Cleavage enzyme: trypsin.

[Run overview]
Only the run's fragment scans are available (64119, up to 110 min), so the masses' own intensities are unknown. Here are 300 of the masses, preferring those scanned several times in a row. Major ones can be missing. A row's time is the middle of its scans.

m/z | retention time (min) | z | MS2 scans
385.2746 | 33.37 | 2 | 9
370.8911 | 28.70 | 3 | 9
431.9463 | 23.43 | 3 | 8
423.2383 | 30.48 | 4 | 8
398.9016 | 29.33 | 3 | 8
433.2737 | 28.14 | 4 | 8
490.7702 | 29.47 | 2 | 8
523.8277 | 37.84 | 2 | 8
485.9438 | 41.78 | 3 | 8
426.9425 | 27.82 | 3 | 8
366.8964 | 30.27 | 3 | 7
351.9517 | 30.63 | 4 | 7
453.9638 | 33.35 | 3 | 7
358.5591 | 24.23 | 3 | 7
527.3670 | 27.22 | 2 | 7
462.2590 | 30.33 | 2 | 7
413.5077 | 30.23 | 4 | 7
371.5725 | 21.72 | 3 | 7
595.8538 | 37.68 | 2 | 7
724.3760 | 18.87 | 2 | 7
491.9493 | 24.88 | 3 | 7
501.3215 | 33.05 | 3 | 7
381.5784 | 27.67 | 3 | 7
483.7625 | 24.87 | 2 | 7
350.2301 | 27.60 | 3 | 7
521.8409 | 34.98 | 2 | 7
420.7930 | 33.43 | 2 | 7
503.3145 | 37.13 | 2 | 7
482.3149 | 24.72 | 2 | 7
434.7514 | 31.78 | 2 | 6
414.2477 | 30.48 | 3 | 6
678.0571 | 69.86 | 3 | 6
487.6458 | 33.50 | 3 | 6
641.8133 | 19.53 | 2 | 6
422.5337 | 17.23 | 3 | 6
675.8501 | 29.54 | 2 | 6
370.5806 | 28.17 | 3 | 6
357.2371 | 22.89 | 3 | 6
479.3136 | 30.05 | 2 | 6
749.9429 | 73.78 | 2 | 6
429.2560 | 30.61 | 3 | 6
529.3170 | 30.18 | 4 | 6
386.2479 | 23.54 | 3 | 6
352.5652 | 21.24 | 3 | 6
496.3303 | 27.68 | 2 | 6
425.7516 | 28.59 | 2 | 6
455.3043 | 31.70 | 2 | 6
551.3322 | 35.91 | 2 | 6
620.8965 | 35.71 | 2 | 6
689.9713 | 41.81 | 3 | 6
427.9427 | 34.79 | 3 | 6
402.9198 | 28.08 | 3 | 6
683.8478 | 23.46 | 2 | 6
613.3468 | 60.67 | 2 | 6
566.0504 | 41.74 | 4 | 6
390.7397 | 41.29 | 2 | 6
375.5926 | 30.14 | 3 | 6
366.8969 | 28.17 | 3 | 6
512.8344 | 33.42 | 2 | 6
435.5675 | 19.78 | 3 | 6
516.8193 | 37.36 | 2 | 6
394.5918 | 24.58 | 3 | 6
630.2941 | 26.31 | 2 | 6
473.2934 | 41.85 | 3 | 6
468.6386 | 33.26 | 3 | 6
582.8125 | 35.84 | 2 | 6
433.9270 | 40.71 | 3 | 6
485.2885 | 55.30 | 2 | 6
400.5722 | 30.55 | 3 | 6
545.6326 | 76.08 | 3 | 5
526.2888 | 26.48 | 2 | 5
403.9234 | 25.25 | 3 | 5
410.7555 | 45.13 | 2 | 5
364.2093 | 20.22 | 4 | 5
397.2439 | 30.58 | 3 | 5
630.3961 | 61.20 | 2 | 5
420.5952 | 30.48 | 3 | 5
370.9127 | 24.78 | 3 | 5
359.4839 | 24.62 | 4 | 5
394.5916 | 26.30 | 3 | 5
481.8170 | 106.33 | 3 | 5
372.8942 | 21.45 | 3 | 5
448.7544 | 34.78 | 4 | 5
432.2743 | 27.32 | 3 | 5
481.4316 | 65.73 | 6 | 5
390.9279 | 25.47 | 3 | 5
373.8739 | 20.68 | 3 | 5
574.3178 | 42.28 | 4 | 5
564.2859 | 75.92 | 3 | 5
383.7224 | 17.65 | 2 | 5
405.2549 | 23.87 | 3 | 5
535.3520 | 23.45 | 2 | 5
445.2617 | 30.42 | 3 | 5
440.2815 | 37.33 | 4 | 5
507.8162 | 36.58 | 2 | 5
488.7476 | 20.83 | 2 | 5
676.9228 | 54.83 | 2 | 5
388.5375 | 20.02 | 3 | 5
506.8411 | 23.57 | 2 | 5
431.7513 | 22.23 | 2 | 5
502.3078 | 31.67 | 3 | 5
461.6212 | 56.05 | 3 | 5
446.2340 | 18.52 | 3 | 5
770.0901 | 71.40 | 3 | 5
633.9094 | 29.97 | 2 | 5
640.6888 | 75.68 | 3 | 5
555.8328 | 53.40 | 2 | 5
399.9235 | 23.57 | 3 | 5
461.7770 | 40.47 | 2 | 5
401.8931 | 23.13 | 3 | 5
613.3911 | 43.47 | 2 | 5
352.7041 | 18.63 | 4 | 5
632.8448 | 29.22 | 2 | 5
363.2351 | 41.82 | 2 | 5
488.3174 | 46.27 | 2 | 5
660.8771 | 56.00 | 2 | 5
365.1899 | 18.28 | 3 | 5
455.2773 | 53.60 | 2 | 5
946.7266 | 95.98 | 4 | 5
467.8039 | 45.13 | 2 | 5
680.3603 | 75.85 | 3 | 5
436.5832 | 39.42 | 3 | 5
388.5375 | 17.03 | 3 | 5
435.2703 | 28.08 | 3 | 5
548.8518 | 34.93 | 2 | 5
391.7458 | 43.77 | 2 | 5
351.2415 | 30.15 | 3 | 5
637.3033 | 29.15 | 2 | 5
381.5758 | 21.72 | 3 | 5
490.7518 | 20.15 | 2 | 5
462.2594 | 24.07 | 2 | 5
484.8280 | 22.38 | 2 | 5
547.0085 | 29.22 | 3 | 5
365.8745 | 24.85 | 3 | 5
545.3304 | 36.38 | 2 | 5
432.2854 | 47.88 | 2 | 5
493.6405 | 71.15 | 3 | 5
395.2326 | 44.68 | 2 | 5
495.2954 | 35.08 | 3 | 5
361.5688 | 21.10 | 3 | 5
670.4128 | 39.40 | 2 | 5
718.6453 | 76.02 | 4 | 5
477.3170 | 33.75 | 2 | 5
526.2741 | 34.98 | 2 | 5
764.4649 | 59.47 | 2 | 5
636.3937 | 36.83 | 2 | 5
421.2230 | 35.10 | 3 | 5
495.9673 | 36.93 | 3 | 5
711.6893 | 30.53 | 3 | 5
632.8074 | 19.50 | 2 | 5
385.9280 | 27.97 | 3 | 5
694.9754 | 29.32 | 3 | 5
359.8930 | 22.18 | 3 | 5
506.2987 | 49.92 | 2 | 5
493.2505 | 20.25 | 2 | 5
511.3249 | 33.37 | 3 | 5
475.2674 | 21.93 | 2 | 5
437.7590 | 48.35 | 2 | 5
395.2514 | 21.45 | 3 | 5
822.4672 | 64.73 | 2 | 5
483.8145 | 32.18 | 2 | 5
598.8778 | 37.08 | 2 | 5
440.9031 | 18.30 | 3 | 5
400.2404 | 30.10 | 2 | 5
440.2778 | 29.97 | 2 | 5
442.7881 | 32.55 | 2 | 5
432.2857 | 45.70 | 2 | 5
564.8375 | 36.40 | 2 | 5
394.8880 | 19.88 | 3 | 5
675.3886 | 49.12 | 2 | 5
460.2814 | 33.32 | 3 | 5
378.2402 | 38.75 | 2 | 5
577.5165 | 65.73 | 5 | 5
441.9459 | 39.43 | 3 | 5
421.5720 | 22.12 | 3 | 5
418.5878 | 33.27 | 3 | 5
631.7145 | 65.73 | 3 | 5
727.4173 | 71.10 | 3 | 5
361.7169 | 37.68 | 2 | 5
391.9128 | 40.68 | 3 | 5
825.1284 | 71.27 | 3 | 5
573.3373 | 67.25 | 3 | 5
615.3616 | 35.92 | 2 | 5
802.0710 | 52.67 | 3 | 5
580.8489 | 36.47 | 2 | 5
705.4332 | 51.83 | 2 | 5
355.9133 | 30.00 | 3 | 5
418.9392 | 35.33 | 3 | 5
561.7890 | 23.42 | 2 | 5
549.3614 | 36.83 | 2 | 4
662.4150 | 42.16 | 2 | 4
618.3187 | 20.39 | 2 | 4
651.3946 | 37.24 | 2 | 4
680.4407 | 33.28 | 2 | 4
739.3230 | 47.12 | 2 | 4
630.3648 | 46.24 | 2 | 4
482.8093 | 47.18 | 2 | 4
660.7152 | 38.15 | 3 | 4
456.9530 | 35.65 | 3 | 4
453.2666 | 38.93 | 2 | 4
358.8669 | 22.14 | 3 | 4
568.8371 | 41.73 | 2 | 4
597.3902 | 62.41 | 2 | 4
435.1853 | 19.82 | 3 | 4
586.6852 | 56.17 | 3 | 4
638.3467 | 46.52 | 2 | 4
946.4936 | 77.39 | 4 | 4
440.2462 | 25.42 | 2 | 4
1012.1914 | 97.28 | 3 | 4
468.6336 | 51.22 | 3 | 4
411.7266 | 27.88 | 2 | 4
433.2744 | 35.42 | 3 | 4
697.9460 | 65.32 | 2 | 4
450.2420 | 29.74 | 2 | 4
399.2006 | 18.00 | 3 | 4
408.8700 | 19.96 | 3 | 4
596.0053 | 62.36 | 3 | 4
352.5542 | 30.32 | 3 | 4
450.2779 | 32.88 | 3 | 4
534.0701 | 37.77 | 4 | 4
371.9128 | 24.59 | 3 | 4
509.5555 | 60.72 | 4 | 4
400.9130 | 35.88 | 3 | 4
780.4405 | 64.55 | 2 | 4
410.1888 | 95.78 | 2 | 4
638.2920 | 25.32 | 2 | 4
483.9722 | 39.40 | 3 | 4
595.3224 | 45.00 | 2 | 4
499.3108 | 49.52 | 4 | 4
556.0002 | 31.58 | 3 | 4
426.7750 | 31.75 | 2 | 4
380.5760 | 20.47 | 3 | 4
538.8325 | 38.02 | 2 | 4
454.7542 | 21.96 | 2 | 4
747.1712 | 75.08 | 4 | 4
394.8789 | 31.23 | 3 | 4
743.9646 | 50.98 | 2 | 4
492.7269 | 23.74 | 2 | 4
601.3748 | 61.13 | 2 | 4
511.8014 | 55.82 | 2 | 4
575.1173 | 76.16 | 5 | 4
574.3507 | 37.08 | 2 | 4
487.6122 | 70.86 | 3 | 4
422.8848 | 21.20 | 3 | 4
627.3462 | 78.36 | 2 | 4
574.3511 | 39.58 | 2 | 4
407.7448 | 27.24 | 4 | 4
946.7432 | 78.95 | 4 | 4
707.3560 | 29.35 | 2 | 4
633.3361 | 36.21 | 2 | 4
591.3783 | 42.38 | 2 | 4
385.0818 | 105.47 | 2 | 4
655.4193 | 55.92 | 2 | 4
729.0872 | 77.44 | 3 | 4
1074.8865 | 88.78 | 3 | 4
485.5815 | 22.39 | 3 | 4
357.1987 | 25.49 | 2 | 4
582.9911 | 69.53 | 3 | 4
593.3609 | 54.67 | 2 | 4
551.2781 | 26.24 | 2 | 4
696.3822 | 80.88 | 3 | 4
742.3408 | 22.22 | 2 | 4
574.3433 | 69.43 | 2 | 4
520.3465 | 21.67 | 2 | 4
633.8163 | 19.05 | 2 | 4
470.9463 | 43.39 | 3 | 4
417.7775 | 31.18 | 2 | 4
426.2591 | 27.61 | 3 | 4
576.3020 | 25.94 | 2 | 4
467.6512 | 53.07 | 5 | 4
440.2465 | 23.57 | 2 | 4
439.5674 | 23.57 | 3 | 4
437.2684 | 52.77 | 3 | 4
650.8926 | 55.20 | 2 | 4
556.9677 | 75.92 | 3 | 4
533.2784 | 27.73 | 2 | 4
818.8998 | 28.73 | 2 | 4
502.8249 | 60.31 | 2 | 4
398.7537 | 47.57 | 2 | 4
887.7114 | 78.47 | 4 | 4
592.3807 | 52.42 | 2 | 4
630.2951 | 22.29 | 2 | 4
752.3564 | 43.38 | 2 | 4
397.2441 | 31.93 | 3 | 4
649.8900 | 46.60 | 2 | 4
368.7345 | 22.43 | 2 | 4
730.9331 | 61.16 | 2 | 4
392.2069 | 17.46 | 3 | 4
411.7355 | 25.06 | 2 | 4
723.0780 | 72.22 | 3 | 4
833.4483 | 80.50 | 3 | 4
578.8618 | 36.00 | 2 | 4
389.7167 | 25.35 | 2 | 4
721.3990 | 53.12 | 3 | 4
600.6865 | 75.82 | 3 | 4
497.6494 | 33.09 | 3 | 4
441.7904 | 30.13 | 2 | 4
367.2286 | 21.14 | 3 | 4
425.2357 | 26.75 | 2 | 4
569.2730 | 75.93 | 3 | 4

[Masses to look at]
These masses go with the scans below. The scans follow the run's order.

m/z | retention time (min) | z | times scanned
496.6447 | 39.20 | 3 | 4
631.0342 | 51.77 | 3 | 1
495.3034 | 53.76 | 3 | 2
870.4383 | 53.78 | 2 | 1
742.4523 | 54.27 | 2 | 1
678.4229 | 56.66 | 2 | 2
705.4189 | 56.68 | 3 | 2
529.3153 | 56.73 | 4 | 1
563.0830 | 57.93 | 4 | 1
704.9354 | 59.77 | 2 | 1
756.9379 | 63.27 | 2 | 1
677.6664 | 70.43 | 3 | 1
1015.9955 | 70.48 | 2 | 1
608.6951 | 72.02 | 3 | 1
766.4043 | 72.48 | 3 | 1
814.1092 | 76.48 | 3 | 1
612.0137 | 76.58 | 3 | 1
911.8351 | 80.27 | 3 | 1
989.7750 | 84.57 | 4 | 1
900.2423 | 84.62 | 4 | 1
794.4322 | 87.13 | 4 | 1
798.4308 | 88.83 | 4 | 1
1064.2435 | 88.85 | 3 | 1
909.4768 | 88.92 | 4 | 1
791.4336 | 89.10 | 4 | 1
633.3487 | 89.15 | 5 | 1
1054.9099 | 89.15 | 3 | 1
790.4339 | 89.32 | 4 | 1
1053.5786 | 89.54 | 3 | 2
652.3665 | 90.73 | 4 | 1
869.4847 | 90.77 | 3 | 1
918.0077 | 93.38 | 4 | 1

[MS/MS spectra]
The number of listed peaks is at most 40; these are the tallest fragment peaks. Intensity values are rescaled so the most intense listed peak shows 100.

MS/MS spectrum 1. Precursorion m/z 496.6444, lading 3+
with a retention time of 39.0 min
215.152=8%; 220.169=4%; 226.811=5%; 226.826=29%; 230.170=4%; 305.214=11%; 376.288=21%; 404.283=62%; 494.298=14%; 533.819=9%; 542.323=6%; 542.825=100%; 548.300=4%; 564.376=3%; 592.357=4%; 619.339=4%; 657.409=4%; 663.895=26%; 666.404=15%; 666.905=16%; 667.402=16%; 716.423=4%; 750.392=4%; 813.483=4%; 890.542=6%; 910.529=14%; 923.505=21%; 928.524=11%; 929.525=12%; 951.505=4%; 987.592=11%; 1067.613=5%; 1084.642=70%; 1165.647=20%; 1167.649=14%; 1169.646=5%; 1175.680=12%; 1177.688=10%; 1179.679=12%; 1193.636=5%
Candidates:
#1 (+304.21)-VPPPK(+304.21)ADR (firm, 99%)
Matched peaks:
* 542.825 = y7^2
* 1084.642 = y7
* 404.283 = b1
* 376.288 = a1
* 494.298 = y6^2
* 910.529 = internal PPPK(+304.21)AD
* 305.214 = cleaved tag
* 987.592 = y6
* 533.819 = y7-H2O^2
* 890.542 = y5
* 1067.613 = y7-NH3
* 657.409 = b7^2
* 813.483 = internal PPK(+304.21)AD
* 716.423 = internal PK(+304.21)AD
* 564.376 = b5^2

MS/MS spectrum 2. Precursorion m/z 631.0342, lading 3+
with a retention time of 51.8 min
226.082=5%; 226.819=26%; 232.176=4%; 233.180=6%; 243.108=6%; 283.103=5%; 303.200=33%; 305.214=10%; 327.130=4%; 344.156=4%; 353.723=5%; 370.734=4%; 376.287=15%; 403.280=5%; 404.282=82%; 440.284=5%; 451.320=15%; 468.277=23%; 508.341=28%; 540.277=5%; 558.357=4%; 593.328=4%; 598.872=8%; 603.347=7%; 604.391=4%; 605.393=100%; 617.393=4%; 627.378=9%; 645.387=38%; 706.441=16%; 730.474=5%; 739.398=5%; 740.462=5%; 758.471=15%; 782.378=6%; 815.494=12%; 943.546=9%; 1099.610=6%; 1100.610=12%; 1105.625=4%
Candidates:
#1 (+304.21)-VPGSIGQNQTPGK(+304.21) (firm, 99%)
Matched peaks:
* 605.393 = y3
* 404.282 = b1
* 645.387 = b4
* 303.200 = y3^2
* 508.341 = y2
* 706.441 = y4
* 451.320 = y1
* 758.471 = b5
* 376.287 = a1
* 815.494 = b6
* 305.214 = cleaved tag
* 943.546 = b7
* 627.378 = b4-H2O
* 243.108 = internal QN
* 730.474 = a5
* 740.462 = b5-H2O
* 540.277 = internal PGSIGQ
* 353.723 = y4^2
* 344.156 = internal NQT
* 558.357 = b3
* 617.393 = a4

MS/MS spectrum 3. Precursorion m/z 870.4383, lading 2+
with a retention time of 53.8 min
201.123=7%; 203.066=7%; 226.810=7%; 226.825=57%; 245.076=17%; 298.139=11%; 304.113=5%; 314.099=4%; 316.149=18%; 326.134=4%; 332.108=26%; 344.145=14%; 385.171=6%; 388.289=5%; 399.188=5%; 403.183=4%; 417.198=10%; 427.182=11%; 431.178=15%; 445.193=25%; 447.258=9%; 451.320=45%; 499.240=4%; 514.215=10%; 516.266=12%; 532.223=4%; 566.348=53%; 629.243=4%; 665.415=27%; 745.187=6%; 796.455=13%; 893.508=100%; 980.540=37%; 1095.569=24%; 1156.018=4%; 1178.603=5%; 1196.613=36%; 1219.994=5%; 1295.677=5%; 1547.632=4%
Candidates:
#1 LSDEVTDSPMVDK(+304.21) (firm, 99%)
Matched peaks:
* 893.508 = y5
* 566.348 = y2
* 451.320 = y1
* 980.540 = y6
* 1196.613 = y8
* 665.415 = y3
* 332.108 = internal SDE
* 445.193 = b4
* 1095.569 = y7
* 316.149 = b3
* 245.076 = internal DE
* 431.178 = internal SDEV
* 344.145 = internal DEV
* 796.455 = y4
* 427.182 = b4-H2O
* 298.139 = b3-H2O
* 417.198 = a4
* 201.123 = b2
* 203.066 = internal SD
* 304.113 = internal TDS
* 1295.677 = y9
* 1178.603 = y8-H2O
* 403.183 = internal VTDS
* 314.099 = internal SDE-H2O
* 326.134 = internal DEV-H2O

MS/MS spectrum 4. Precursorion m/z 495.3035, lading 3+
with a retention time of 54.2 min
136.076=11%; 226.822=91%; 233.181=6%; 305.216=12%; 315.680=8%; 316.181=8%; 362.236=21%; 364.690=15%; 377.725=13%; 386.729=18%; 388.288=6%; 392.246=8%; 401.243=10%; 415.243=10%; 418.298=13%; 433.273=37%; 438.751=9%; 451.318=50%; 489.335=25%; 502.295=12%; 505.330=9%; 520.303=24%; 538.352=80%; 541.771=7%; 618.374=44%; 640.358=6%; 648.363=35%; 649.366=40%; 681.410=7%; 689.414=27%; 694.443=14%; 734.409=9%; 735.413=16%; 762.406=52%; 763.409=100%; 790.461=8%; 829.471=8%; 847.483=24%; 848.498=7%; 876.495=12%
Candidates:
#1 (+304.21)-LAEATGVSK(+304.21) (firm, 99%)
Matched peaks:
* 538.352 = y2
* 451.318 = y1
* 618.374 = b3
* 689.414 = b4
* 489.335 = b2
* 847.483 = b6
* 694.443 = y4
* 418.298 = b1
* 305.216 = cleaved tag
* 829.471 = b6-H2O
* 790.461 = b5

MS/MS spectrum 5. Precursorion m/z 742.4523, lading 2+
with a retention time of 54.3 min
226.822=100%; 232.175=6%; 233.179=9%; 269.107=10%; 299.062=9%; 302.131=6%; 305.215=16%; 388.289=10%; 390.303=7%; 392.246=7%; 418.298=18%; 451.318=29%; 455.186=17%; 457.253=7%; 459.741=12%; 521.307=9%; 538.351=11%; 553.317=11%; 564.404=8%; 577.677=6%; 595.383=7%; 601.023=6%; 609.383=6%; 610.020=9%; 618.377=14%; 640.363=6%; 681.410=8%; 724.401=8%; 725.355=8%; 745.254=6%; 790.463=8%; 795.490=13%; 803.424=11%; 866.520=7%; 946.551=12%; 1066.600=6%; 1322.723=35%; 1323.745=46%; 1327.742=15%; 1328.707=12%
The same neutral mass as scan 4, at another charge and at about the same time. The peaks in common include scan 4's b1, b3, b5, y1 and y2.
Candidates:
#1 (+304.21)-LAEATGVSK(+304.21) (firm, 99%)
Matched peaks:
* 451.318 = y1
* 418.298 = b1
* 305.215 = cleaved tag
* 618.377 = b3
* 795.490 = y5
* 946.551 = b7
* 538.351 = y2
* 790.463 = b5
* 390.303 = a1
* 866.520 = y6
* 302.131 = internal EAT
* 1066.600 = y8

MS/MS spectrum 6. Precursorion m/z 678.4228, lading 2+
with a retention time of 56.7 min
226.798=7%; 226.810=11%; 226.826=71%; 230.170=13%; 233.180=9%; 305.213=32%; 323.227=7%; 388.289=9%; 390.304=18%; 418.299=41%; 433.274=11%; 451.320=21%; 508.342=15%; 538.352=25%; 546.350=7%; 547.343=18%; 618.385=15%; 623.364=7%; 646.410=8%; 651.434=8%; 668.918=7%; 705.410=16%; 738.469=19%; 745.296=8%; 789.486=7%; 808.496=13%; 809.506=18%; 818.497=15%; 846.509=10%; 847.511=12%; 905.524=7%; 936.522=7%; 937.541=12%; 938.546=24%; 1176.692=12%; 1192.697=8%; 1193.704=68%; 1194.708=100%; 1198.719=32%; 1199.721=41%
Candidates:
#1 (+304.21)-IEASISK(+304.21) (firm, 99%)
Matched peaks:
* 418.299 = b1
* 305.213 = cleaved tag
* 538.352 = y2
* 938.546 = y6
* 451.320 = y1
* 738.469 = y4
* 809.506 = y5
* 390.304 = a1
* 547.343 = b2
* 705.410 = b4
* 818.497 = b5
* 618.385 = b3
* 651.434 = y3
* 905.524 = b6

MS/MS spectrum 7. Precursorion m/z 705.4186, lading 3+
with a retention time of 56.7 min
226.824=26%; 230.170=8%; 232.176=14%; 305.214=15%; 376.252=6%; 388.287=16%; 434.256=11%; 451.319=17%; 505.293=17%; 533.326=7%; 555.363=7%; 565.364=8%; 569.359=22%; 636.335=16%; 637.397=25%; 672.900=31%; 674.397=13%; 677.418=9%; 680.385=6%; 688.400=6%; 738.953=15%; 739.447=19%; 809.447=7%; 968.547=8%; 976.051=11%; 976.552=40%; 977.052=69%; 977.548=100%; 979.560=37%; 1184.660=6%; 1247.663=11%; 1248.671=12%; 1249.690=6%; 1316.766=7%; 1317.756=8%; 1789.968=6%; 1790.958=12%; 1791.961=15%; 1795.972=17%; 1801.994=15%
Candidates:
#1 (+304.21)-EVTAK(+304.21)PAGDWK(+304.21) (firm, 99%)
Matched peaks:
* 977.548 = y6
* 637.397 = y2
* 569.359 = b5^2
* 451.319 = y1
* 305.214 = cleaved tag
* 434.256 = b1
* 809.447 = y4
* 533.326 = b2

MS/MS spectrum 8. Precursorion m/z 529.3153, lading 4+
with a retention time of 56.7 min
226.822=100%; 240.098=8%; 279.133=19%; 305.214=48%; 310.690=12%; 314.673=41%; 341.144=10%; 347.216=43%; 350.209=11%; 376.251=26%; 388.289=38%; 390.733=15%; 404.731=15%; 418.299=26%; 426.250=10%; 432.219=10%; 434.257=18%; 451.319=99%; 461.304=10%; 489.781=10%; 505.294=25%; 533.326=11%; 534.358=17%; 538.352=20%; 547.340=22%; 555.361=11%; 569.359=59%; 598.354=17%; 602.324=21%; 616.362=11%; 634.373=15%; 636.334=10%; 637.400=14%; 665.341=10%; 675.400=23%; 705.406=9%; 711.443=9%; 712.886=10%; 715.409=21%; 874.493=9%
Same neutral mass as scan 7, in a different charge state and at about the same time. Shared peaks include scan 7's b1, b2, b5^2, y1 and y2.
Candidates:
#1 (+304.21)-EVTAK(+304.21)PAGDWK(+304.21) (firm, 99%)
Matched peaks:
* 451.319 = y1
* 569.359 = b5^2
* 305.214 = cleaved tag
* 434.257 = b1
* 634.373 = b3
* 637.400 = y2
* 310.690 = y2-NH3^2
* 616.362 = b3-H2O
* 533.326 = b2
* 341.144 = internal PAGD
* 705.406 = b4

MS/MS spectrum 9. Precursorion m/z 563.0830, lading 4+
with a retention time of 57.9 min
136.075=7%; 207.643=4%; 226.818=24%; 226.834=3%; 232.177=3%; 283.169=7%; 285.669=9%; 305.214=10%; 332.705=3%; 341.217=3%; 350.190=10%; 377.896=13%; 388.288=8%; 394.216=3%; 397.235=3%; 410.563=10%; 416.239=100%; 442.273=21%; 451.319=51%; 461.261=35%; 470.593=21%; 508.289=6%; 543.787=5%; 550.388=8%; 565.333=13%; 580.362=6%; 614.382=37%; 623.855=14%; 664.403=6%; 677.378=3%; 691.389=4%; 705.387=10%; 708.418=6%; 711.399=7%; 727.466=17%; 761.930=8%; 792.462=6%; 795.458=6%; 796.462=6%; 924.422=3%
Candidates:
#1 (+304.21)-HQEK(+304.21)DYLLYK(+304.21) (firm, 99%)
Matched peaks:
* 416.239 = b5^3
* 451.319 = y1
* 614.382 = y2
* 442.273 = b1
* 470.593 = b6^3
* 727.466 = y3
* 623.855 = b5^2
* 377.896 = b4^3
* 350.190 = b3^2
* 705.387 = b6^2
* 305.214 = cleaved tag
* 285.669 = b2^2
* 761.930 = b7^2
* 711.399 = internal K(+304.21)DY
* 136.075 = Imm-Y
* 508.289 = b7^3
* 677.378 = internal EK(+304.21)D

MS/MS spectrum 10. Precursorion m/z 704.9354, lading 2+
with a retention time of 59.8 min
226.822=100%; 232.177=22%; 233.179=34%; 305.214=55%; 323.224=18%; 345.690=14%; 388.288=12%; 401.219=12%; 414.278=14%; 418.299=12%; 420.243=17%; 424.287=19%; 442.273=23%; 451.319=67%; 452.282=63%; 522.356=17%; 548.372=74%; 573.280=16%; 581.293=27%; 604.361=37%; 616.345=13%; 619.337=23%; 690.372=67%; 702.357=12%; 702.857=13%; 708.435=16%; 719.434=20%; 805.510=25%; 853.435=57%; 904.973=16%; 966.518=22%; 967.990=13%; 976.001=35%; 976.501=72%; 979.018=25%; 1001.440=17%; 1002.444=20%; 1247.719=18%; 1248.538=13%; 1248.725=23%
Candidates:
#1 (+304.21)-DIAPSLGK(+304.21) (good, 90%)
Matched peaks:
* 451.319 = y1
* 305.214 = cleaved tag
* 604.361 = b3
* 805.510 = y5
* 420.243 = b1

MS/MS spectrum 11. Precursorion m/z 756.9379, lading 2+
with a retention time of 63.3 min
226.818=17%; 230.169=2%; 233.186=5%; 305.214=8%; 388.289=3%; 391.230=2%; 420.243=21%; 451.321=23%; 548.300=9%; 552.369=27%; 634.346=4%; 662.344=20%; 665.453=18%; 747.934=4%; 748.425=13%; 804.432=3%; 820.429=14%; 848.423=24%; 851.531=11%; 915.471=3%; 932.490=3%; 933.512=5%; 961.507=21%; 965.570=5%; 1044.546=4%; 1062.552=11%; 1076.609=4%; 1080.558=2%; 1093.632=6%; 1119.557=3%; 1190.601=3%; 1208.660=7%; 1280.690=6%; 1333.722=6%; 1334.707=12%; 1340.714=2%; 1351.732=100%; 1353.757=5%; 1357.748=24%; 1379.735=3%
Candidates:
#1 (+304.21)-DQNWLTK(+304.21) (firm, 99%)
Matched peaks:
* 552.369 = y2
* 848.423 = b4
* 451.321 = y1
* 420.243 = b1
* 961.507 = b5
* 662.344 = b3
* 665.453 = y3
* 820.429 = a4
* 748.425 = precursor-NH3^2
* 851.531 = y4
* 1062.552 = b6
* 548.300 = b2
* 305.214 = cleaved tag
* 1093.632 = y6
* 965.570 = y5
* 933.512 = a5
* 1076.609 = y6-NH3
* 747.934 = precursor-H2O^2
* 634.346 = a3
* 1044.546 = b6-H2O

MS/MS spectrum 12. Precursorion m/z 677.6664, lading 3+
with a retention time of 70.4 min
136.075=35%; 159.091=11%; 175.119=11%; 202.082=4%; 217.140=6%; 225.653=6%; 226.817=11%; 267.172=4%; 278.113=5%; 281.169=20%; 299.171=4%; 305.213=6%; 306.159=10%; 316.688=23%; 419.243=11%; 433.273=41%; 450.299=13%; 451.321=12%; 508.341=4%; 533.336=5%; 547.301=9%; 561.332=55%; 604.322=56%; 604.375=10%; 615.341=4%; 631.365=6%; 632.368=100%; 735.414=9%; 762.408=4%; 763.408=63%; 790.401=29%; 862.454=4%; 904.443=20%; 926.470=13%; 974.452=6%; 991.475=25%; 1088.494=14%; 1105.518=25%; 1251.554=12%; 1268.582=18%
Candidates:
#1 (+304.21)-QQAMYNSNWGQLMR (firm, 99%)
Matched peaks:
* 632.368 = b3
* 763.408 = b4
* 604.322 = y5
* 561.332 = b2
* 433.273 = b1
* 136.075 = Imm-Y
* 790.401 = y6
* 1105.518 = y9
* 991.475 = y8
* 904.443 = y7
* 1268.582 = y10
* 1088.494 = y9-NH3
* 926.470 = b5
* 1251.554 = y10-NH3
* 419.243 = y3
* 175.119 = y1
* 159.091 = Imm-W
* 604.375 = a3
* 306.159 = y2
* 735.414 = a4
* 547.301 = y4
* 974.452 = y8-NH3
* 305.213 = cleaved tag
* 278.113 = internal YN
* 533.336 = a2
* 615.341 = b3-NH3
* 202.082 = internal NS
* 299.171 = internal GQL

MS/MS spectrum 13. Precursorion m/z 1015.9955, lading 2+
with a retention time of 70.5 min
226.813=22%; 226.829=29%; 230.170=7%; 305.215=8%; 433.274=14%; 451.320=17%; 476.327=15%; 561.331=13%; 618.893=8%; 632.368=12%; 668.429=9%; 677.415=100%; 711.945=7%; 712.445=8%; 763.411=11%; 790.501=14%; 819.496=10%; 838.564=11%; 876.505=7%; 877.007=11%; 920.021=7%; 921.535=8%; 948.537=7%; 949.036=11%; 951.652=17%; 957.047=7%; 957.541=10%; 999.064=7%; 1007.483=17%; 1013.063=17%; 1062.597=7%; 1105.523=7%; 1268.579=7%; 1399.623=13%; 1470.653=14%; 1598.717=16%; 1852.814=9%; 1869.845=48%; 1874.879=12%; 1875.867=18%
Same neutral mass as scan 12, in a different charge state and at about the same time. Shared peaks include scan 12's b1, b2, b3, b4, y9 and y10.
Candidates:
#1 (+304.21)-QQAMYNSNWGQLMR (good, 90%)
Matched peaks:
* 1007.483 = precursor-NH3^2
* 1598.717 = y13
* 1470.653 = y12
* 433.274 = b1
* 561.331 = b2
* 1399.623 = y11
* 632.368 = b3
* 763.411 = b4
* 305.215 = cleaved tag
* 1268.579 = y10
* 1105.523 = y9
Looks chimeric with: (+304.21)-TK(+304.21)IPTSVSVDDSGQVMIPEK(+304.21) (3+, m/z 1015.24): y1 451.320, y3 677.415, y4 790.501, b2 838.564, y5 921.535, b3 951.652

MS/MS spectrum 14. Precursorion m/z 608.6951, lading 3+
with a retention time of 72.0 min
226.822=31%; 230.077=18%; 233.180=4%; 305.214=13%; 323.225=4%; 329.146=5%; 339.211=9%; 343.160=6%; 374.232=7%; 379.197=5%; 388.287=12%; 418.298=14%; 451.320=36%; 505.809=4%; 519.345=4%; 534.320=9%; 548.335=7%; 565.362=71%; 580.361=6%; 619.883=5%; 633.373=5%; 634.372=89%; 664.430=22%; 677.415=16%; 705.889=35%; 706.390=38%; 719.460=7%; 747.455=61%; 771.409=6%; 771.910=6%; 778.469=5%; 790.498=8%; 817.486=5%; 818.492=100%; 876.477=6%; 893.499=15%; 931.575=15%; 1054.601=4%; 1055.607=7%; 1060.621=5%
Candidates:
#1 (+304.21)-LTDLAIN(+0.98)NVNK(+304.21) (tentative, 45%)
#2 (+304.21)-LTDLALN(+0.98)NVNK(+304.21) (tentative, 45%)
#3 (+304.21)-LTDLAINN(+0.98)VNK(+304.21) (speculative, 5%)
Matched peaks, assuming the first:
* 818.492 = b5
* 634.372 = b3
* 565.362 = y2
* 747.455 = b4
* 451.320 = y1
* 664.430 = y3
* 230.077 = internal N(+0.98)N
* 931.575 = b6
* 893.499 = y5
* 418.298 = b1
* 305.214 = cleaved tag
* 790.498 = a5
* 548.335 = y2-NH3
* 719.460 = a4
* 343.160 = internal IN(+0.98)N
* 876.477 = y5-NH3
* 778.469 = y4
* 329.146 = internal N(+0.98)NV
* 519.345 = b2

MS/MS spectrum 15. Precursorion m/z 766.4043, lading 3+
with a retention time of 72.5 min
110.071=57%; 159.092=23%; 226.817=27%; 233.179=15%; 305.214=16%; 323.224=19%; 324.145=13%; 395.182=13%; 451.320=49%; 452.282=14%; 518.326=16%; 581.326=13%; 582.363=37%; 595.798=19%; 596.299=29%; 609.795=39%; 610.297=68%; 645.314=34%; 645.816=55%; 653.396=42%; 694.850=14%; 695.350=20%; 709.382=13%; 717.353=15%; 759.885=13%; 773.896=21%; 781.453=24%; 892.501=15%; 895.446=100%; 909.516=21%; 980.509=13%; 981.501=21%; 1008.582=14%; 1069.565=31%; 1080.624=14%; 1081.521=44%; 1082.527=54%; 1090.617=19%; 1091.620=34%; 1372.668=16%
Candidates:
#1 (+304.21)-FEQADWHAVQQAMK(+304.21) (firm, 99%)
Matched peaks:
* 895.446 = b5
* 110.071 = Imm-H
* 1082.527 = b6 isotope
* 451.320 = y1
* 1081.521 = b6
* 653.396 = y3
* 609.795 = b7^2
* 582.363 = y2
* 645.314 = b8^2
* 781.453 = y4
* 159.092 = Imm-W
* 909.516 = y5
* 695.350 = b9^2 isotope
* 305.214 = cleaved tag
* 452.282 = b1
* 1008.582 = y6
* 694.850 = b9^2
* 324.145 = internal WH
* 709.382 = b3
* 581.326 = b2
* 395.182 = internal WHA

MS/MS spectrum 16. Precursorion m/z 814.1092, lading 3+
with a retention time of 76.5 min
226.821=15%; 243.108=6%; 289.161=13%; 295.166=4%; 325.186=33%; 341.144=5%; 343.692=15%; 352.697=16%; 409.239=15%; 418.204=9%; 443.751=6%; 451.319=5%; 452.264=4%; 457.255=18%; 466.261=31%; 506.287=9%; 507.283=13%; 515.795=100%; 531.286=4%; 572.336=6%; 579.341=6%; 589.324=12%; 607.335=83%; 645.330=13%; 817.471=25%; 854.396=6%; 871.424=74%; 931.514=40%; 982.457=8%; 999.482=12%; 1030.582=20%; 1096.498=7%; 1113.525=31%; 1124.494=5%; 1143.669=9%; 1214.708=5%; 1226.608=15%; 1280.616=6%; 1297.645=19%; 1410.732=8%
Candidates:
#1 (+304.21)-SNTPLNVLALNQPENIENR (firm, 99%)
Matched peaks:
* 607.335 = b3
* 871.424 = y7
* 931.514 = b6
* 325.186 = internal PLN
* 1113.525 = y9
* 817.471 = b5
* 1030.582 = b7
* 1297.645 = y11
* 1226.608 = y10
* 289.161 = y2
* 645.330 = y5
* 999.482 = y8
* 589.324 = b3-H2O
* 506.287 = b2
* 418.204 = y3
* 1143.669 = b8
* 1410.732 = y12
* 982.457 = y8-NH3
* 1096.498 = y9-NH3
* 1280.616 = y11-NH3
* 579.341 = a3
* 243.108 = internal NQ
* 854.396 = y7-NH3
* 341.144 = internal PEN
* 1214.708 = b9
* 531.286 = y4

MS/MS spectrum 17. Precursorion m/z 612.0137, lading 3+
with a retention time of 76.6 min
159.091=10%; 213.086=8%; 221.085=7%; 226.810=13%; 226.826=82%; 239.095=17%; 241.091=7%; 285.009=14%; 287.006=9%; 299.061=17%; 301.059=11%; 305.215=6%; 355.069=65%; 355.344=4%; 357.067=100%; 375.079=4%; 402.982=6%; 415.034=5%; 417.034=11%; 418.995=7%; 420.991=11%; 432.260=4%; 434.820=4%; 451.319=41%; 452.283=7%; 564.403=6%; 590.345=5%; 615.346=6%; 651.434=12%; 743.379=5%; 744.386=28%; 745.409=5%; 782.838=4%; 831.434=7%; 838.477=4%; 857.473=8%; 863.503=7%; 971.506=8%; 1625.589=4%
Candidates:
#1 (+304.21)-FYEINPDSIK(+304.21) (firm, 99%)
Matched peaks:
* 451.319 = y1
* 744.386 = b3
* 651.434 = y3
* 971.506 = b5
* 857.473 = b4
* 452.283 = b1
* 305.215 = cleaved tag
* 615.346 = b2
* 564.403 = y2
* 432.260 = y5^2

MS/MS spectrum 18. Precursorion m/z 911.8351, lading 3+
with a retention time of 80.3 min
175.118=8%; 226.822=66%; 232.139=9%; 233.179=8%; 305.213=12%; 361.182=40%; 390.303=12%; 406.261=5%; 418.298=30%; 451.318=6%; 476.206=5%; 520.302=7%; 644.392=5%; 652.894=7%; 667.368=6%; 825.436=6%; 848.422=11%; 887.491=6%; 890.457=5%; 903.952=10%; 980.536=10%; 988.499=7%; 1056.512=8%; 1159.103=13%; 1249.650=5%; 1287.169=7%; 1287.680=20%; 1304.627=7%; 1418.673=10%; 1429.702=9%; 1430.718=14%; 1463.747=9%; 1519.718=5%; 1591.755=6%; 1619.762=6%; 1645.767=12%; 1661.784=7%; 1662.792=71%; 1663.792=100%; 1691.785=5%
Candidates:
#1 (+304.21)-LPEMPK(+304.21)PQQLDTEMAQLR (good, 90%)
Matched peaks:
* 418.298 = b1
* 305.213 = cleaved tag
* 390.303 = a1
* 848.422 = y7
* 1429.702 = y12
* 175.118 = y1
* 652.894 = b6^2
* 644.392 = b3
Looks chimeric with: (+304.21)-TNFTGYFLVDEGR (2+, m/z 911.97): y2 232.139, y3 361.182, y4 476.206, b2 520.302, b3 667.368, b5 825.436, b6 988.499

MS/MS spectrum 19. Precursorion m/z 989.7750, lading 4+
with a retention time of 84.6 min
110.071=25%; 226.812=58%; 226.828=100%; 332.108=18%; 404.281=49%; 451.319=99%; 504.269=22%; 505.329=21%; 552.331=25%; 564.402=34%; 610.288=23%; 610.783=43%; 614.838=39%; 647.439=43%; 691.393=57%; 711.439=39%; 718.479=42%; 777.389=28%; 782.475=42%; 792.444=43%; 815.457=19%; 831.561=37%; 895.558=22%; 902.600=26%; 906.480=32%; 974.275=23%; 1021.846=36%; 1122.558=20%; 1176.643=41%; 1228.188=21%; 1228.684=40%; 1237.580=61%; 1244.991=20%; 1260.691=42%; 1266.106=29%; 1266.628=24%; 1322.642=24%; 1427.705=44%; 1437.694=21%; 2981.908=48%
Candidates:
#1 (+304.21)-VTGETNTDDLSPAPDAWSRPDIPLHALAM(+15.99)LK(+304.21) (good, 90%)
Matched peaks:
* 451.319 = y1
* 1237.580 = b9
* 691.393 = b4
* 404.281 = b1
* 792.444 = b5
* 647.439 = y3-CH4SO
* 782.475 = y4
* 718.479 = y4-CH4SO
* 711.439 = y3
* 831.561 = y5-CH4SO
* 564.402 = y2
* 906.480 = b6
* 902.600 = y6-CH4SO
* 110.071 = Imm-H
* 552.331 = y7^2
* 895.558 = y5
* 505.329 = b2
* 1437.694 = b11
* 1122.558 = b8
* 332.108 = internal TDD

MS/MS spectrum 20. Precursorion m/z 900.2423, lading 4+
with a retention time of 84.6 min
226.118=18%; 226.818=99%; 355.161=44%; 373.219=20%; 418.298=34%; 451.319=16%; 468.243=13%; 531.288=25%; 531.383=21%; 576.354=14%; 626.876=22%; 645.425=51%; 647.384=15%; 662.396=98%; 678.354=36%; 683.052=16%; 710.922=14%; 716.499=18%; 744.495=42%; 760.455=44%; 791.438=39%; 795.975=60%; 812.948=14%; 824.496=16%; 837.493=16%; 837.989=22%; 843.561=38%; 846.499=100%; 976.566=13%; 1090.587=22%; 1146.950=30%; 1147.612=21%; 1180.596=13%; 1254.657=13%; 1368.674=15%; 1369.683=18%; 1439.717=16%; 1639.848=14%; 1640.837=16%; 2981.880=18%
Candidates:
#1 (+304.21)-AGGK(+304.21)TQTAPVATPQELADYDAIIFGTPTR (firm, 99%)
Matched peaks:
* 846.499 = b12^2
* 662.396 = b8^2
* 795.975 = b11^2
* 355.161 = internal PQE
* 760.455 = b10^2
* 791.438 = y7
* 678.354 = y6
* 531.288 = y5
* 626.876 = b7^2
* 1090.587 = y10
* 837.989 = b12-NH3^2
* 373.219 = y3
* 226.118 = internal PQ
* 1369.683 = y12 isotope
* 837.493 = b12-H2O^2
* 1439.717 = y13
* 1368.674 = y12
* 710.922 = b9^2
* 576.354 = b6^2
* 468.243 = internal PQEL

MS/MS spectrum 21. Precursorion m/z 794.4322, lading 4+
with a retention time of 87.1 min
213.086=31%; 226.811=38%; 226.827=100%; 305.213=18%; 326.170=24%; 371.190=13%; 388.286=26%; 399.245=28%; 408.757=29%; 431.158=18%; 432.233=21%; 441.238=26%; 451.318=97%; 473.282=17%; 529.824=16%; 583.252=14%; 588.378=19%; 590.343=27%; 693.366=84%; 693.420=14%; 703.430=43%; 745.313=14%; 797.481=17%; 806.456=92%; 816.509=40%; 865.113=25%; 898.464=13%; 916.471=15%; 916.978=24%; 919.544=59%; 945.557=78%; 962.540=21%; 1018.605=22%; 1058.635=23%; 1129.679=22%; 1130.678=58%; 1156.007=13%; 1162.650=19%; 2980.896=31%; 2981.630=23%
Candidates:
#1 (+304.21)-SSVDILVPDLPESVADATVATW(+15.99)HK(+304.21) (tentative, 40%)
#2 another sequence or form (tentative, 60%)
Matched peaks:
* 451.318 = y1
* 806.456 = b5
* 693.366 = b4
* 919.544 = b6
* 326.170 = internal PDL
* 916.978 = y14^2 isotope
* 1018.605 = b7
* 962.540 = y5
* 1162.650 = y7
* 588.378 = y2
* 305.213 = cleaved tag
* 916.471 = y14^2

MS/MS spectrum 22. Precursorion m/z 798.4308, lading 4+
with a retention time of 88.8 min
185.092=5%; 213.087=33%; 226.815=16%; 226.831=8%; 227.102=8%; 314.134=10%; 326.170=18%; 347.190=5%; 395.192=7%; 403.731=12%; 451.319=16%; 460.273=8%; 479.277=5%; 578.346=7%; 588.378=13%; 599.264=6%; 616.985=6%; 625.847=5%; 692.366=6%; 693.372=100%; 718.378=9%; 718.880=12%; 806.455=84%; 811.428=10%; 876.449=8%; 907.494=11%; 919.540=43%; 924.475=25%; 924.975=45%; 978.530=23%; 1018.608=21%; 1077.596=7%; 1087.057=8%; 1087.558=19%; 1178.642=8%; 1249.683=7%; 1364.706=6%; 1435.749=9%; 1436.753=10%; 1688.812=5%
Candidates: none found

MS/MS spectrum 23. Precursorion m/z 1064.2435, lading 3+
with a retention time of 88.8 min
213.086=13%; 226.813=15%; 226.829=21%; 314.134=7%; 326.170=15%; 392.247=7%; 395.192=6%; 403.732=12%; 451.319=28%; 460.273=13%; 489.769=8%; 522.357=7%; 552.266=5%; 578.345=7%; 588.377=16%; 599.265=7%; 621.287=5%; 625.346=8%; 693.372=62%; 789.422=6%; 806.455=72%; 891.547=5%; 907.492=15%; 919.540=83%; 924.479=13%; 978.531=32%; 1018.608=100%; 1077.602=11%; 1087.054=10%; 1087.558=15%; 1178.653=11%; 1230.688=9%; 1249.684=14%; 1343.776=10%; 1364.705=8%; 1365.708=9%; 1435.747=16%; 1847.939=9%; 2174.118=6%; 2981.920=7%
Candidates:
#1 (+304.21)-SSVDILVPDLPESVADATVATW(+31.99)HK(+304.21) (fair, 65%)
#2 another sequence or form (speculative, 35%)
Matched peaks:
* 1018.608 = b7
* 919.540 = b6
* 806.455 = b5
* 693.372 = b4
* 978.531 = y5
* 451.319 = y1
* 588.377 = y2
* 1435.747 = y10
* 907.492 = y4
* 326.170 = internal PDL
* 1087.558 = y17^2 isotope
* 1249.684 = y8
* 213.086 = internal PD
* 924.479 = y14^2
* 1077.602 = y6
* 1178.653 = y7
* 1087.054 = y17^2
* 1343.776 = b10
* 1230.688 = b9
* 1847.939 = y14
* 1365.708 = y9 isotope
* 1364.705 = y9
* 625.346 = y8^2
* 489.769 = y5^2
* 578.345 = b3
* 314.134 = internal PES
* 599.265 = internal PESVAD
* 392.247 = b1
* 789.422 = y3-NH3
* 891.547 = a6
* 552.266 = internal PDLPE

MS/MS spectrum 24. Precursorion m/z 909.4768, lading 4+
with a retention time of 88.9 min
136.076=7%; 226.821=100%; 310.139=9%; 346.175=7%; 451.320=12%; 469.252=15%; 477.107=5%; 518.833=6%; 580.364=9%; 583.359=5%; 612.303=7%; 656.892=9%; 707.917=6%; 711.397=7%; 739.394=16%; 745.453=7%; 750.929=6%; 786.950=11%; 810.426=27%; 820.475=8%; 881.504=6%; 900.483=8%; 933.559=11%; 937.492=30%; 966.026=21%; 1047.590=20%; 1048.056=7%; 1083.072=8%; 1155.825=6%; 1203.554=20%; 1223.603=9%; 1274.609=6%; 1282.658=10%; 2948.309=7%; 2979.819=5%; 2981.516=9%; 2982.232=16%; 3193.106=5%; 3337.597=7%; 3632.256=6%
Candidates:
#1 (+304.21)-EAVK(+304.21)EFTSAMDLYASTPFTPEMEK(+304.21) (good, 90%)
Matched peaks:
* 937.492 = y5
* 966.026 = b12^2
* 469.252 = y5^2
* 451.320 = y1
* 1282.658 = y8
* 656.892 = b6^2
* 580.364 = y2
* 1083.072 = b14^2
* 900.483 = b11-H2O^2
* 346.175 = internal TPF
* 711.397 = y3
* 136.076 = Imm-Y
* 518.833 = b4^2
* 750.929 = b8^2
* 583.359 = b5^2

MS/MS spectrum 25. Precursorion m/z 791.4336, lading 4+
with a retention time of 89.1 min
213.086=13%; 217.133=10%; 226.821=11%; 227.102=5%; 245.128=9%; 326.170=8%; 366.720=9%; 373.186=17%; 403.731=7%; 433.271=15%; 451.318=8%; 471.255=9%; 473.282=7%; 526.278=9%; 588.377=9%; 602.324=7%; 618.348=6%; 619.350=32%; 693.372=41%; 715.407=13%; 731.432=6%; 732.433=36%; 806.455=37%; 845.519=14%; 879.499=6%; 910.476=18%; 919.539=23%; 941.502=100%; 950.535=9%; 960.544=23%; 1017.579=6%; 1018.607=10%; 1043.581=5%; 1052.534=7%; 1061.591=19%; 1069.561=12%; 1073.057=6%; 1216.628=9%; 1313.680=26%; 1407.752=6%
Candidates:
#1 (+304.21)-SSVDILVPDLPESVADATVATW(+3.99)HK(+304.21) (tentative, 40%)
#2 another sequence or form (tentative, 60%)
Matched peaks:
* 693.372 = b4
* 806.455 = b5
* 919.539 = b6
* 910.476 = y14^2
* 1018.607 = b7
* 950.535 = y5
* 588.377 = y2
* 326.170 = internal PDL
* 451.318 = y1
* 1073.057 = y17^2
* 879.499 = y4
* 1407.752 = y10

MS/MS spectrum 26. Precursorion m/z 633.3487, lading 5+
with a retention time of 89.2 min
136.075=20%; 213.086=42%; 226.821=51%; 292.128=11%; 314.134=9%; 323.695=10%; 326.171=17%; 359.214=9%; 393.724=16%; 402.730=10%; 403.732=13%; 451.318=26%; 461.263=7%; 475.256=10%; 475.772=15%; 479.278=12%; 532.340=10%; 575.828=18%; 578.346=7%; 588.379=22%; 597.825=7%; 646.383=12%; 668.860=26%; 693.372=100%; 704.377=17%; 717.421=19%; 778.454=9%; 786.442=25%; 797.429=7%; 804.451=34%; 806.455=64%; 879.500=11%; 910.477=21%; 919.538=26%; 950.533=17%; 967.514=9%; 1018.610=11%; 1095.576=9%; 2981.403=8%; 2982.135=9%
Candidates:
#1 (+304.21)-SSVDILVPDLPESVADATVATW(+3.99)HK(+304.21) (good, 90%)
Matched peaks:
* 693.372 = b4
* 806.455 = b5
* 213.086 = internal PD
* 919.538 = b6
* 668.860 = y9^2
* 451.318 = y1
* 588.379 = y2
* 910.477 = y14^2
* 575.828 = y7^2
* 704.377 = y10^2
* 326.171 = internal PDL
* 950.533 = y5
* 475.772 = y5^2
* 479.278 = b2
* 292.128 = internal TW(+3.99)
* 1018.610 = b7
* 879.500 = y4
* 314.134 = internal PES
* 778.454 = y3
* 461.263 = b2-H2O
* 578.346 = b3
* 797.429 = y12^2

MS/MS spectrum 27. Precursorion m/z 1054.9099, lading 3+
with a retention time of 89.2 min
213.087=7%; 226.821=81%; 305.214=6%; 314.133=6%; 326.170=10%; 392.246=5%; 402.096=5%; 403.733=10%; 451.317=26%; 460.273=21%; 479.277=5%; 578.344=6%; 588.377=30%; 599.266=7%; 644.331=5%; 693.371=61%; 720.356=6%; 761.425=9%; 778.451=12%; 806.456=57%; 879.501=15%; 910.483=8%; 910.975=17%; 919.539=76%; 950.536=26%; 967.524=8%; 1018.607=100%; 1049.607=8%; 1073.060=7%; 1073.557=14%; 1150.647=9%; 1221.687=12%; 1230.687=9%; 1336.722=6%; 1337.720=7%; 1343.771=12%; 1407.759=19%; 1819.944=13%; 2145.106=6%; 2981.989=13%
Same neutral mass as scan 26, in a different charge state and at about the same time. The peaks in common include that scan's b6, b7, y1, y2, y3, y4, y5 and y14^2.
Candidates:
#1 (+304.21)-SSVDILVPDLPESVADATVATW(+3.99)HK(+304.21) (good, 90%)
Matched peaks:
* 1018.607 = b7
* 919.539 = b6
* 693.371 = b4
* 806.456 = b5
* 588.377 = y2
* 950.536 = y5
* 451.317 = y1
* 1407.759 = y10
* 879.501 = y4
* 1073.557 = y17^2 isotope
* 1819.944 = y14
* 778.451 = y3
* 1343.771 = b10
* 1221.687 = y8
* 326.170 = internal PDL
* 1150.647 = y7
* 761.425 = y3-NH3
* 1230.687 = b9
* 910.483 = y14^2
* 1049.607 = y6
* 599.266 = internal PESVAD
* 1073.060 = y17^2
* 1337.720 = y9 isotope
* 213.087 = internal PD
* 2145.106 = y17
* 305.214 = cleaved tag
* 1336.722 = y9
* 578.344 = b3
* 314.133 = internal PES
* 392.246 = b1
* 479.277 = b2

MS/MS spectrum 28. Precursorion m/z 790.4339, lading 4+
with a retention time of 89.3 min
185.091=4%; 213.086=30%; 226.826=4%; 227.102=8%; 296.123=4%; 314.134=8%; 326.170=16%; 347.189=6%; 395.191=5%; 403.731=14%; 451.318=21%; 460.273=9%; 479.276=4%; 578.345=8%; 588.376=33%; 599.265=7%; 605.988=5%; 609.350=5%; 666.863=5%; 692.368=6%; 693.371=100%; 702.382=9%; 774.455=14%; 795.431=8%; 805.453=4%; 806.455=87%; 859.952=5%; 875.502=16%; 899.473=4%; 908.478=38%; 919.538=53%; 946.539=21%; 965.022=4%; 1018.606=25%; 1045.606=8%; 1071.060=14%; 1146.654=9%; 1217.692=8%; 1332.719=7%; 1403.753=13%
Compared with scan 26, this peptide measures about 4.00 Da lighter. The peaks in common include scan 26's b2, b3, b4, b5, b6, b7, y1 and y2. Shifted by that mass, divided by the ion's charge: that scan's y3 to 774.455, y4 to 875.502, y5 to 946.539, y9^2 to 666.863, y10^2 to 702.382.
Candidates:
#1 (+304.21)-SSVDILVPDLPESVADATVATWHK(+304.21) (firm, 99%)
Matched peaks:
* 693.371 = b4
* 806.455 = b5
* 919.538 = b6
* 908.478 = y14^2
* 588.376 = y2
* 213.086 = internal PD
* 1018.606 = b7
* 946.539 = y5
* 451.318 = y1
* 326.170 = internal PDL
* 875.502 = y4
* 1071.060 = y17^2
* 774.455 = y3
* 1403.753 = y10
* 1146.654 = y7
* 702.382 = y10^2
* 795.431 = y12^2
* 1045.606 = y6
* 1217.692 = y8
* 578.345 = b3
* 227.102 = internal PE
* 314.134 = internal PES
* 1332.719 = y9
* 599.265 = internal PESVAD
* 605.988 = y14^3
* 666.863 = y9^2
* 609.350 = y8^2
* 859.952 = y13^2
* 296.123 = internal PES-H2O
* 899.473 = y14-H2O^2
* 479.276 = b2
* 965.022 = y15^2
* 185.091 = internal PD-CO

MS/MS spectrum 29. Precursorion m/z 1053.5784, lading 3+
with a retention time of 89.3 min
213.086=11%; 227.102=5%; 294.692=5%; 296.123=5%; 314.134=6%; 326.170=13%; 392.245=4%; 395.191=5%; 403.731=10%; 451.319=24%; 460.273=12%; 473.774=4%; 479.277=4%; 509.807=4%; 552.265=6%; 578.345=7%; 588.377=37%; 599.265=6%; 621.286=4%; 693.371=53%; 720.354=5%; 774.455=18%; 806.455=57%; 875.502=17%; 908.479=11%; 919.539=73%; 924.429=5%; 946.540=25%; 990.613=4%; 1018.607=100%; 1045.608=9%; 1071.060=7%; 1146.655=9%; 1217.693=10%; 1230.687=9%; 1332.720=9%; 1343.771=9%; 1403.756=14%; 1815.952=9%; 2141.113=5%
The same neutral mass as scan 28, at another charge and at about the same time. Shared peaks include that scan's y5, y6, y7, y8, y9, y10, y14^2 and y17^2.
Candidates:
#1 (+304.21)-SSVDILVPDLPESVADATVATWHK(+304.21) (firm, 99%)
Matched peaks:
* 1018.607 = b7
* 919.539 = b6
* 806.455 = b5
* 693.371 = b4
* 588.377 = y2
* 946.540 = y5
* 451.319 = y1
* 774.455 = y3
* 875.502 = y4
* 1403.756 = y10
* 326.170 = internal PDL
* 908.479 = y14^2
* 213.086 = internal PD
* 1217.693 = y8
* 1146.655 = y7
* 1343.771 = b10
* 1045.608 = y6
* 1332.720 = y9
* 1230.687 = b9
* 1815.952 = y14
* 578.345 = b3
* 1071.060 = y17^2
* 314.134 = internal PES
* 552.265 = internal PDLPE
* 599.265 = internal PESVAD
* 296.123 = internal PES-H2O
* 2141.113 = y17
* 294.692 = y2^2
* 227.102 = internal PE
* 990.613 = a7
* 473.774 = y5^2
* 392.245 = b1
* 479.277 = b2

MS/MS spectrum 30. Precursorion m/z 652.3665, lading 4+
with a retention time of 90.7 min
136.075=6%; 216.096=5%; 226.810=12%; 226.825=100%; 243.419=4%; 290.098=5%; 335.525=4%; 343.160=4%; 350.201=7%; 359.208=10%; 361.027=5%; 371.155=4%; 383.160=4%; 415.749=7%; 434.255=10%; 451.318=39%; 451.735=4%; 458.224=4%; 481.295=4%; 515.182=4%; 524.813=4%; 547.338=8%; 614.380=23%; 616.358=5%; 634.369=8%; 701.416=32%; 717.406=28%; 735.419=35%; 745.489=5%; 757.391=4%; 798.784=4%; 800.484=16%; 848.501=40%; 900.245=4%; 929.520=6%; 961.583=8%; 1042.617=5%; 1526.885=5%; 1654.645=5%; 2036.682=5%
Candidates:
#1 (+304.21)-EISTLISDSVSQIEVSYK(+304.21) (firm, 99%)
Matched peaks:
* 848.501 = b5
* 451.318 = y1
* 735.419 = b4
* 701.416 = y3
* 717.406 = b4-H2O
* 614.380 = y2
* 800.484 = y4
* 434.255 = b1
* 961.583 = b6
* 547.338 = b2
* 634.369 = b3
* 136.075 = Imm-Y
* 929.520 = y5
* 616.358 = b3-H2O
* 216.096 = internal SQ
* 290.098 = internal SDS
* 458.224 = internal SQIE

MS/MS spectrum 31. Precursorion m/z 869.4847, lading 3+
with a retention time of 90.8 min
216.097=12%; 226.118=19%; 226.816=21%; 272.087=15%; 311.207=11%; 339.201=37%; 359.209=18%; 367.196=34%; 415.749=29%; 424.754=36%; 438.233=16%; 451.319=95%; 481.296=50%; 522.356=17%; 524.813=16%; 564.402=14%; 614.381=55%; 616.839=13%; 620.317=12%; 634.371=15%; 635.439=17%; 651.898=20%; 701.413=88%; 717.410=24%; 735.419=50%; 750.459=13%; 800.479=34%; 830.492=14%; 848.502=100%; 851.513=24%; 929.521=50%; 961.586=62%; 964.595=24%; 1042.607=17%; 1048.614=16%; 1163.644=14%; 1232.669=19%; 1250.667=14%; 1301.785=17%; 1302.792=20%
Same neutral mass as scan 30, in a different charge state and at about the same time. The peaks in common include scan 30's b4, b5, b6, y1, y2, y3, y4 and y5.
Candidates:
#1 (+304.21)-EISTLISDSVSQIEVSYK(+304.21) (firm, 99%)
Matched peaks:
* 848.502 = b5
* 451.319 = y1
* 701.413 = y3
* 961.586 = b6
* 614.381 = y2
* 929.521 = y5
* 735.419 = b4
* 800.479 = y4
* 717.410 = b4-H2O
* 1232.669 = b9-H2O
* 1042.607 = y6
* 1048.614 = b7
* 634.371 = b3
* 830.492 = b5-H2O
* 1163.644 = b8
* 1250.667 = b9
* 216.097 = internal SQ

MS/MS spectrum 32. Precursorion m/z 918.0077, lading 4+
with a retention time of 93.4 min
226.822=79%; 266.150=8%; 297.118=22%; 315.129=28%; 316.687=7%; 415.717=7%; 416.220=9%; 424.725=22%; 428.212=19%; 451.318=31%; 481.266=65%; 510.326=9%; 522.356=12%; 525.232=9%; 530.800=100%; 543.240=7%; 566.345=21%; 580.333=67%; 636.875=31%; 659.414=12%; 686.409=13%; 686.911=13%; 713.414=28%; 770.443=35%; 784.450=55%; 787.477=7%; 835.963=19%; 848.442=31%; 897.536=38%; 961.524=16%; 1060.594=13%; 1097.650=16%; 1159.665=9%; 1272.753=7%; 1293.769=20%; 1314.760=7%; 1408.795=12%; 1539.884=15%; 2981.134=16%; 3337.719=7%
Candidates:
#1 (+304.21)-GAQATDIVVLVVAADDGVMPQTIEAIQHAK(+304.21) (good, 90%)
Matched peaks:
* 770.443 = y11^2
* 451.318 = y1
* 848.442 = b6
* 835.963 = y12^2
* 961.524 = b7
* 1539.884 = y11
* 1060.594 = b8
* 522.356 = y2
* 659.414 = y3
* 1159.665 = b9
* 787.477 = y4
* 1272.753 = b10
* 1314.760 = y9

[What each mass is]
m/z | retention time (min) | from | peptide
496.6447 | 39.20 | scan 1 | (+304.21)-VPPPK(+304.21)ADR
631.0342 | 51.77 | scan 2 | (+304.21)-VPGSIGQNQTPGK(+304.21)
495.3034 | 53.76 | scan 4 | (+304.21)-LAEATGVSK(+304.21)
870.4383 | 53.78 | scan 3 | LSDEVTDSPMVDK(+304.21)
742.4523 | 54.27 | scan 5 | (+304.21)-LAEATGVSK(+304.21)
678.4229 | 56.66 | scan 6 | (+304.21)-IEASISK(+304.21)
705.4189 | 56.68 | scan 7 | (+304.21)-EVTAK(+304.21)PAGDWK(+304.21)
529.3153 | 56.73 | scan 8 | (+304.21)-EVTAK(+304.21)PAGDWK(+304.21)
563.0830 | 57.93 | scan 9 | (+304.21)-HQEK(+304.21)DYLLYK(+304.21)
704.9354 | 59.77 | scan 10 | (+304.21)-DIAPSLGK(+304.21)
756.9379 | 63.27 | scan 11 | (+304.21)-DQNWLTK(+304.21)
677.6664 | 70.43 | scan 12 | (+304.21)-QQAMYNSNWGQLMR
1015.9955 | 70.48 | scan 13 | (+304.21)-QQAMYNSNWGQLMR
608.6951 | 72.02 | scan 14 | (+304.21)-LTDLAIN(+0.98)NVNK(+304.21) (site uncertain)
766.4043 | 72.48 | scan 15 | (+304.21)-FEQADWHAVQQAMK(+304.21)
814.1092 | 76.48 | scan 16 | (+304.21)-SNTPLNVLALNQPENIENR
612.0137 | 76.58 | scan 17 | (+304.21)-FYEINPDSIK(+304.21)
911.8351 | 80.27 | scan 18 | (+304.21)-LPEMPK(+304.21)PQQLDTEMAQLR
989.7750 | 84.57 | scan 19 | (+304.21)-VTGETNTDDLSPAPDAWSRPDIPLHALAM(+15.99)LK(+304.21)
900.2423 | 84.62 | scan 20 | (+304.21)-AGGK(+304.21)TQTAPVATPQELADYDAIIFGTPTR
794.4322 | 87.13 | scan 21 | (+304.21)-SSVDILVPDLPESVADATVATW(+15.99)HK(+304.21) (only a guess)
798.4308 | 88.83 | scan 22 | unknown
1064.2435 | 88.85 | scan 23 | (+304.21)-SSVDILVPDLPESVADATVATW(+31.99)HK(+304.21) (uncertain)
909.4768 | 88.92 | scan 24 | (+304.21)-EAVK(+304.21)EFTSAMDLYASTPFTPEMEK(+304.21)
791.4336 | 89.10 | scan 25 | (+304.21)-SSVDILVPDLPESVADATVATW(+3.99)HK(+304.21) (only a guess)
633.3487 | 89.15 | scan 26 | (+304.21)-SSVDILVPDLPESVADATVATW(+3.99)HK(+304.21)
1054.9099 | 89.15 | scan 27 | (+304.21)-SSVDILVPDLPESVADATVATW(+3.99)HK(+304.21)
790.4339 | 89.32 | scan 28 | (+304.21)-SSVDILVPDLPESVADATVATWHK(+304.21)
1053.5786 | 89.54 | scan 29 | (+304.21)-SSVDILVPDLPESVADATVATWHK(+304.21)
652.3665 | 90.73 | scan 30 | (+304.21)-EISTLISDSVSQIEVSYK(+304.21)
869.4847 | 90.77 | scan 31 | (+304.21)-EISTLISDSVSQIEVSYK(+304.21)
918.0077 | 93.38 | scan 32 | (+304.21)-GAQATDIVVLVVAADDGVMPQTIEAIQHAK(+304.21)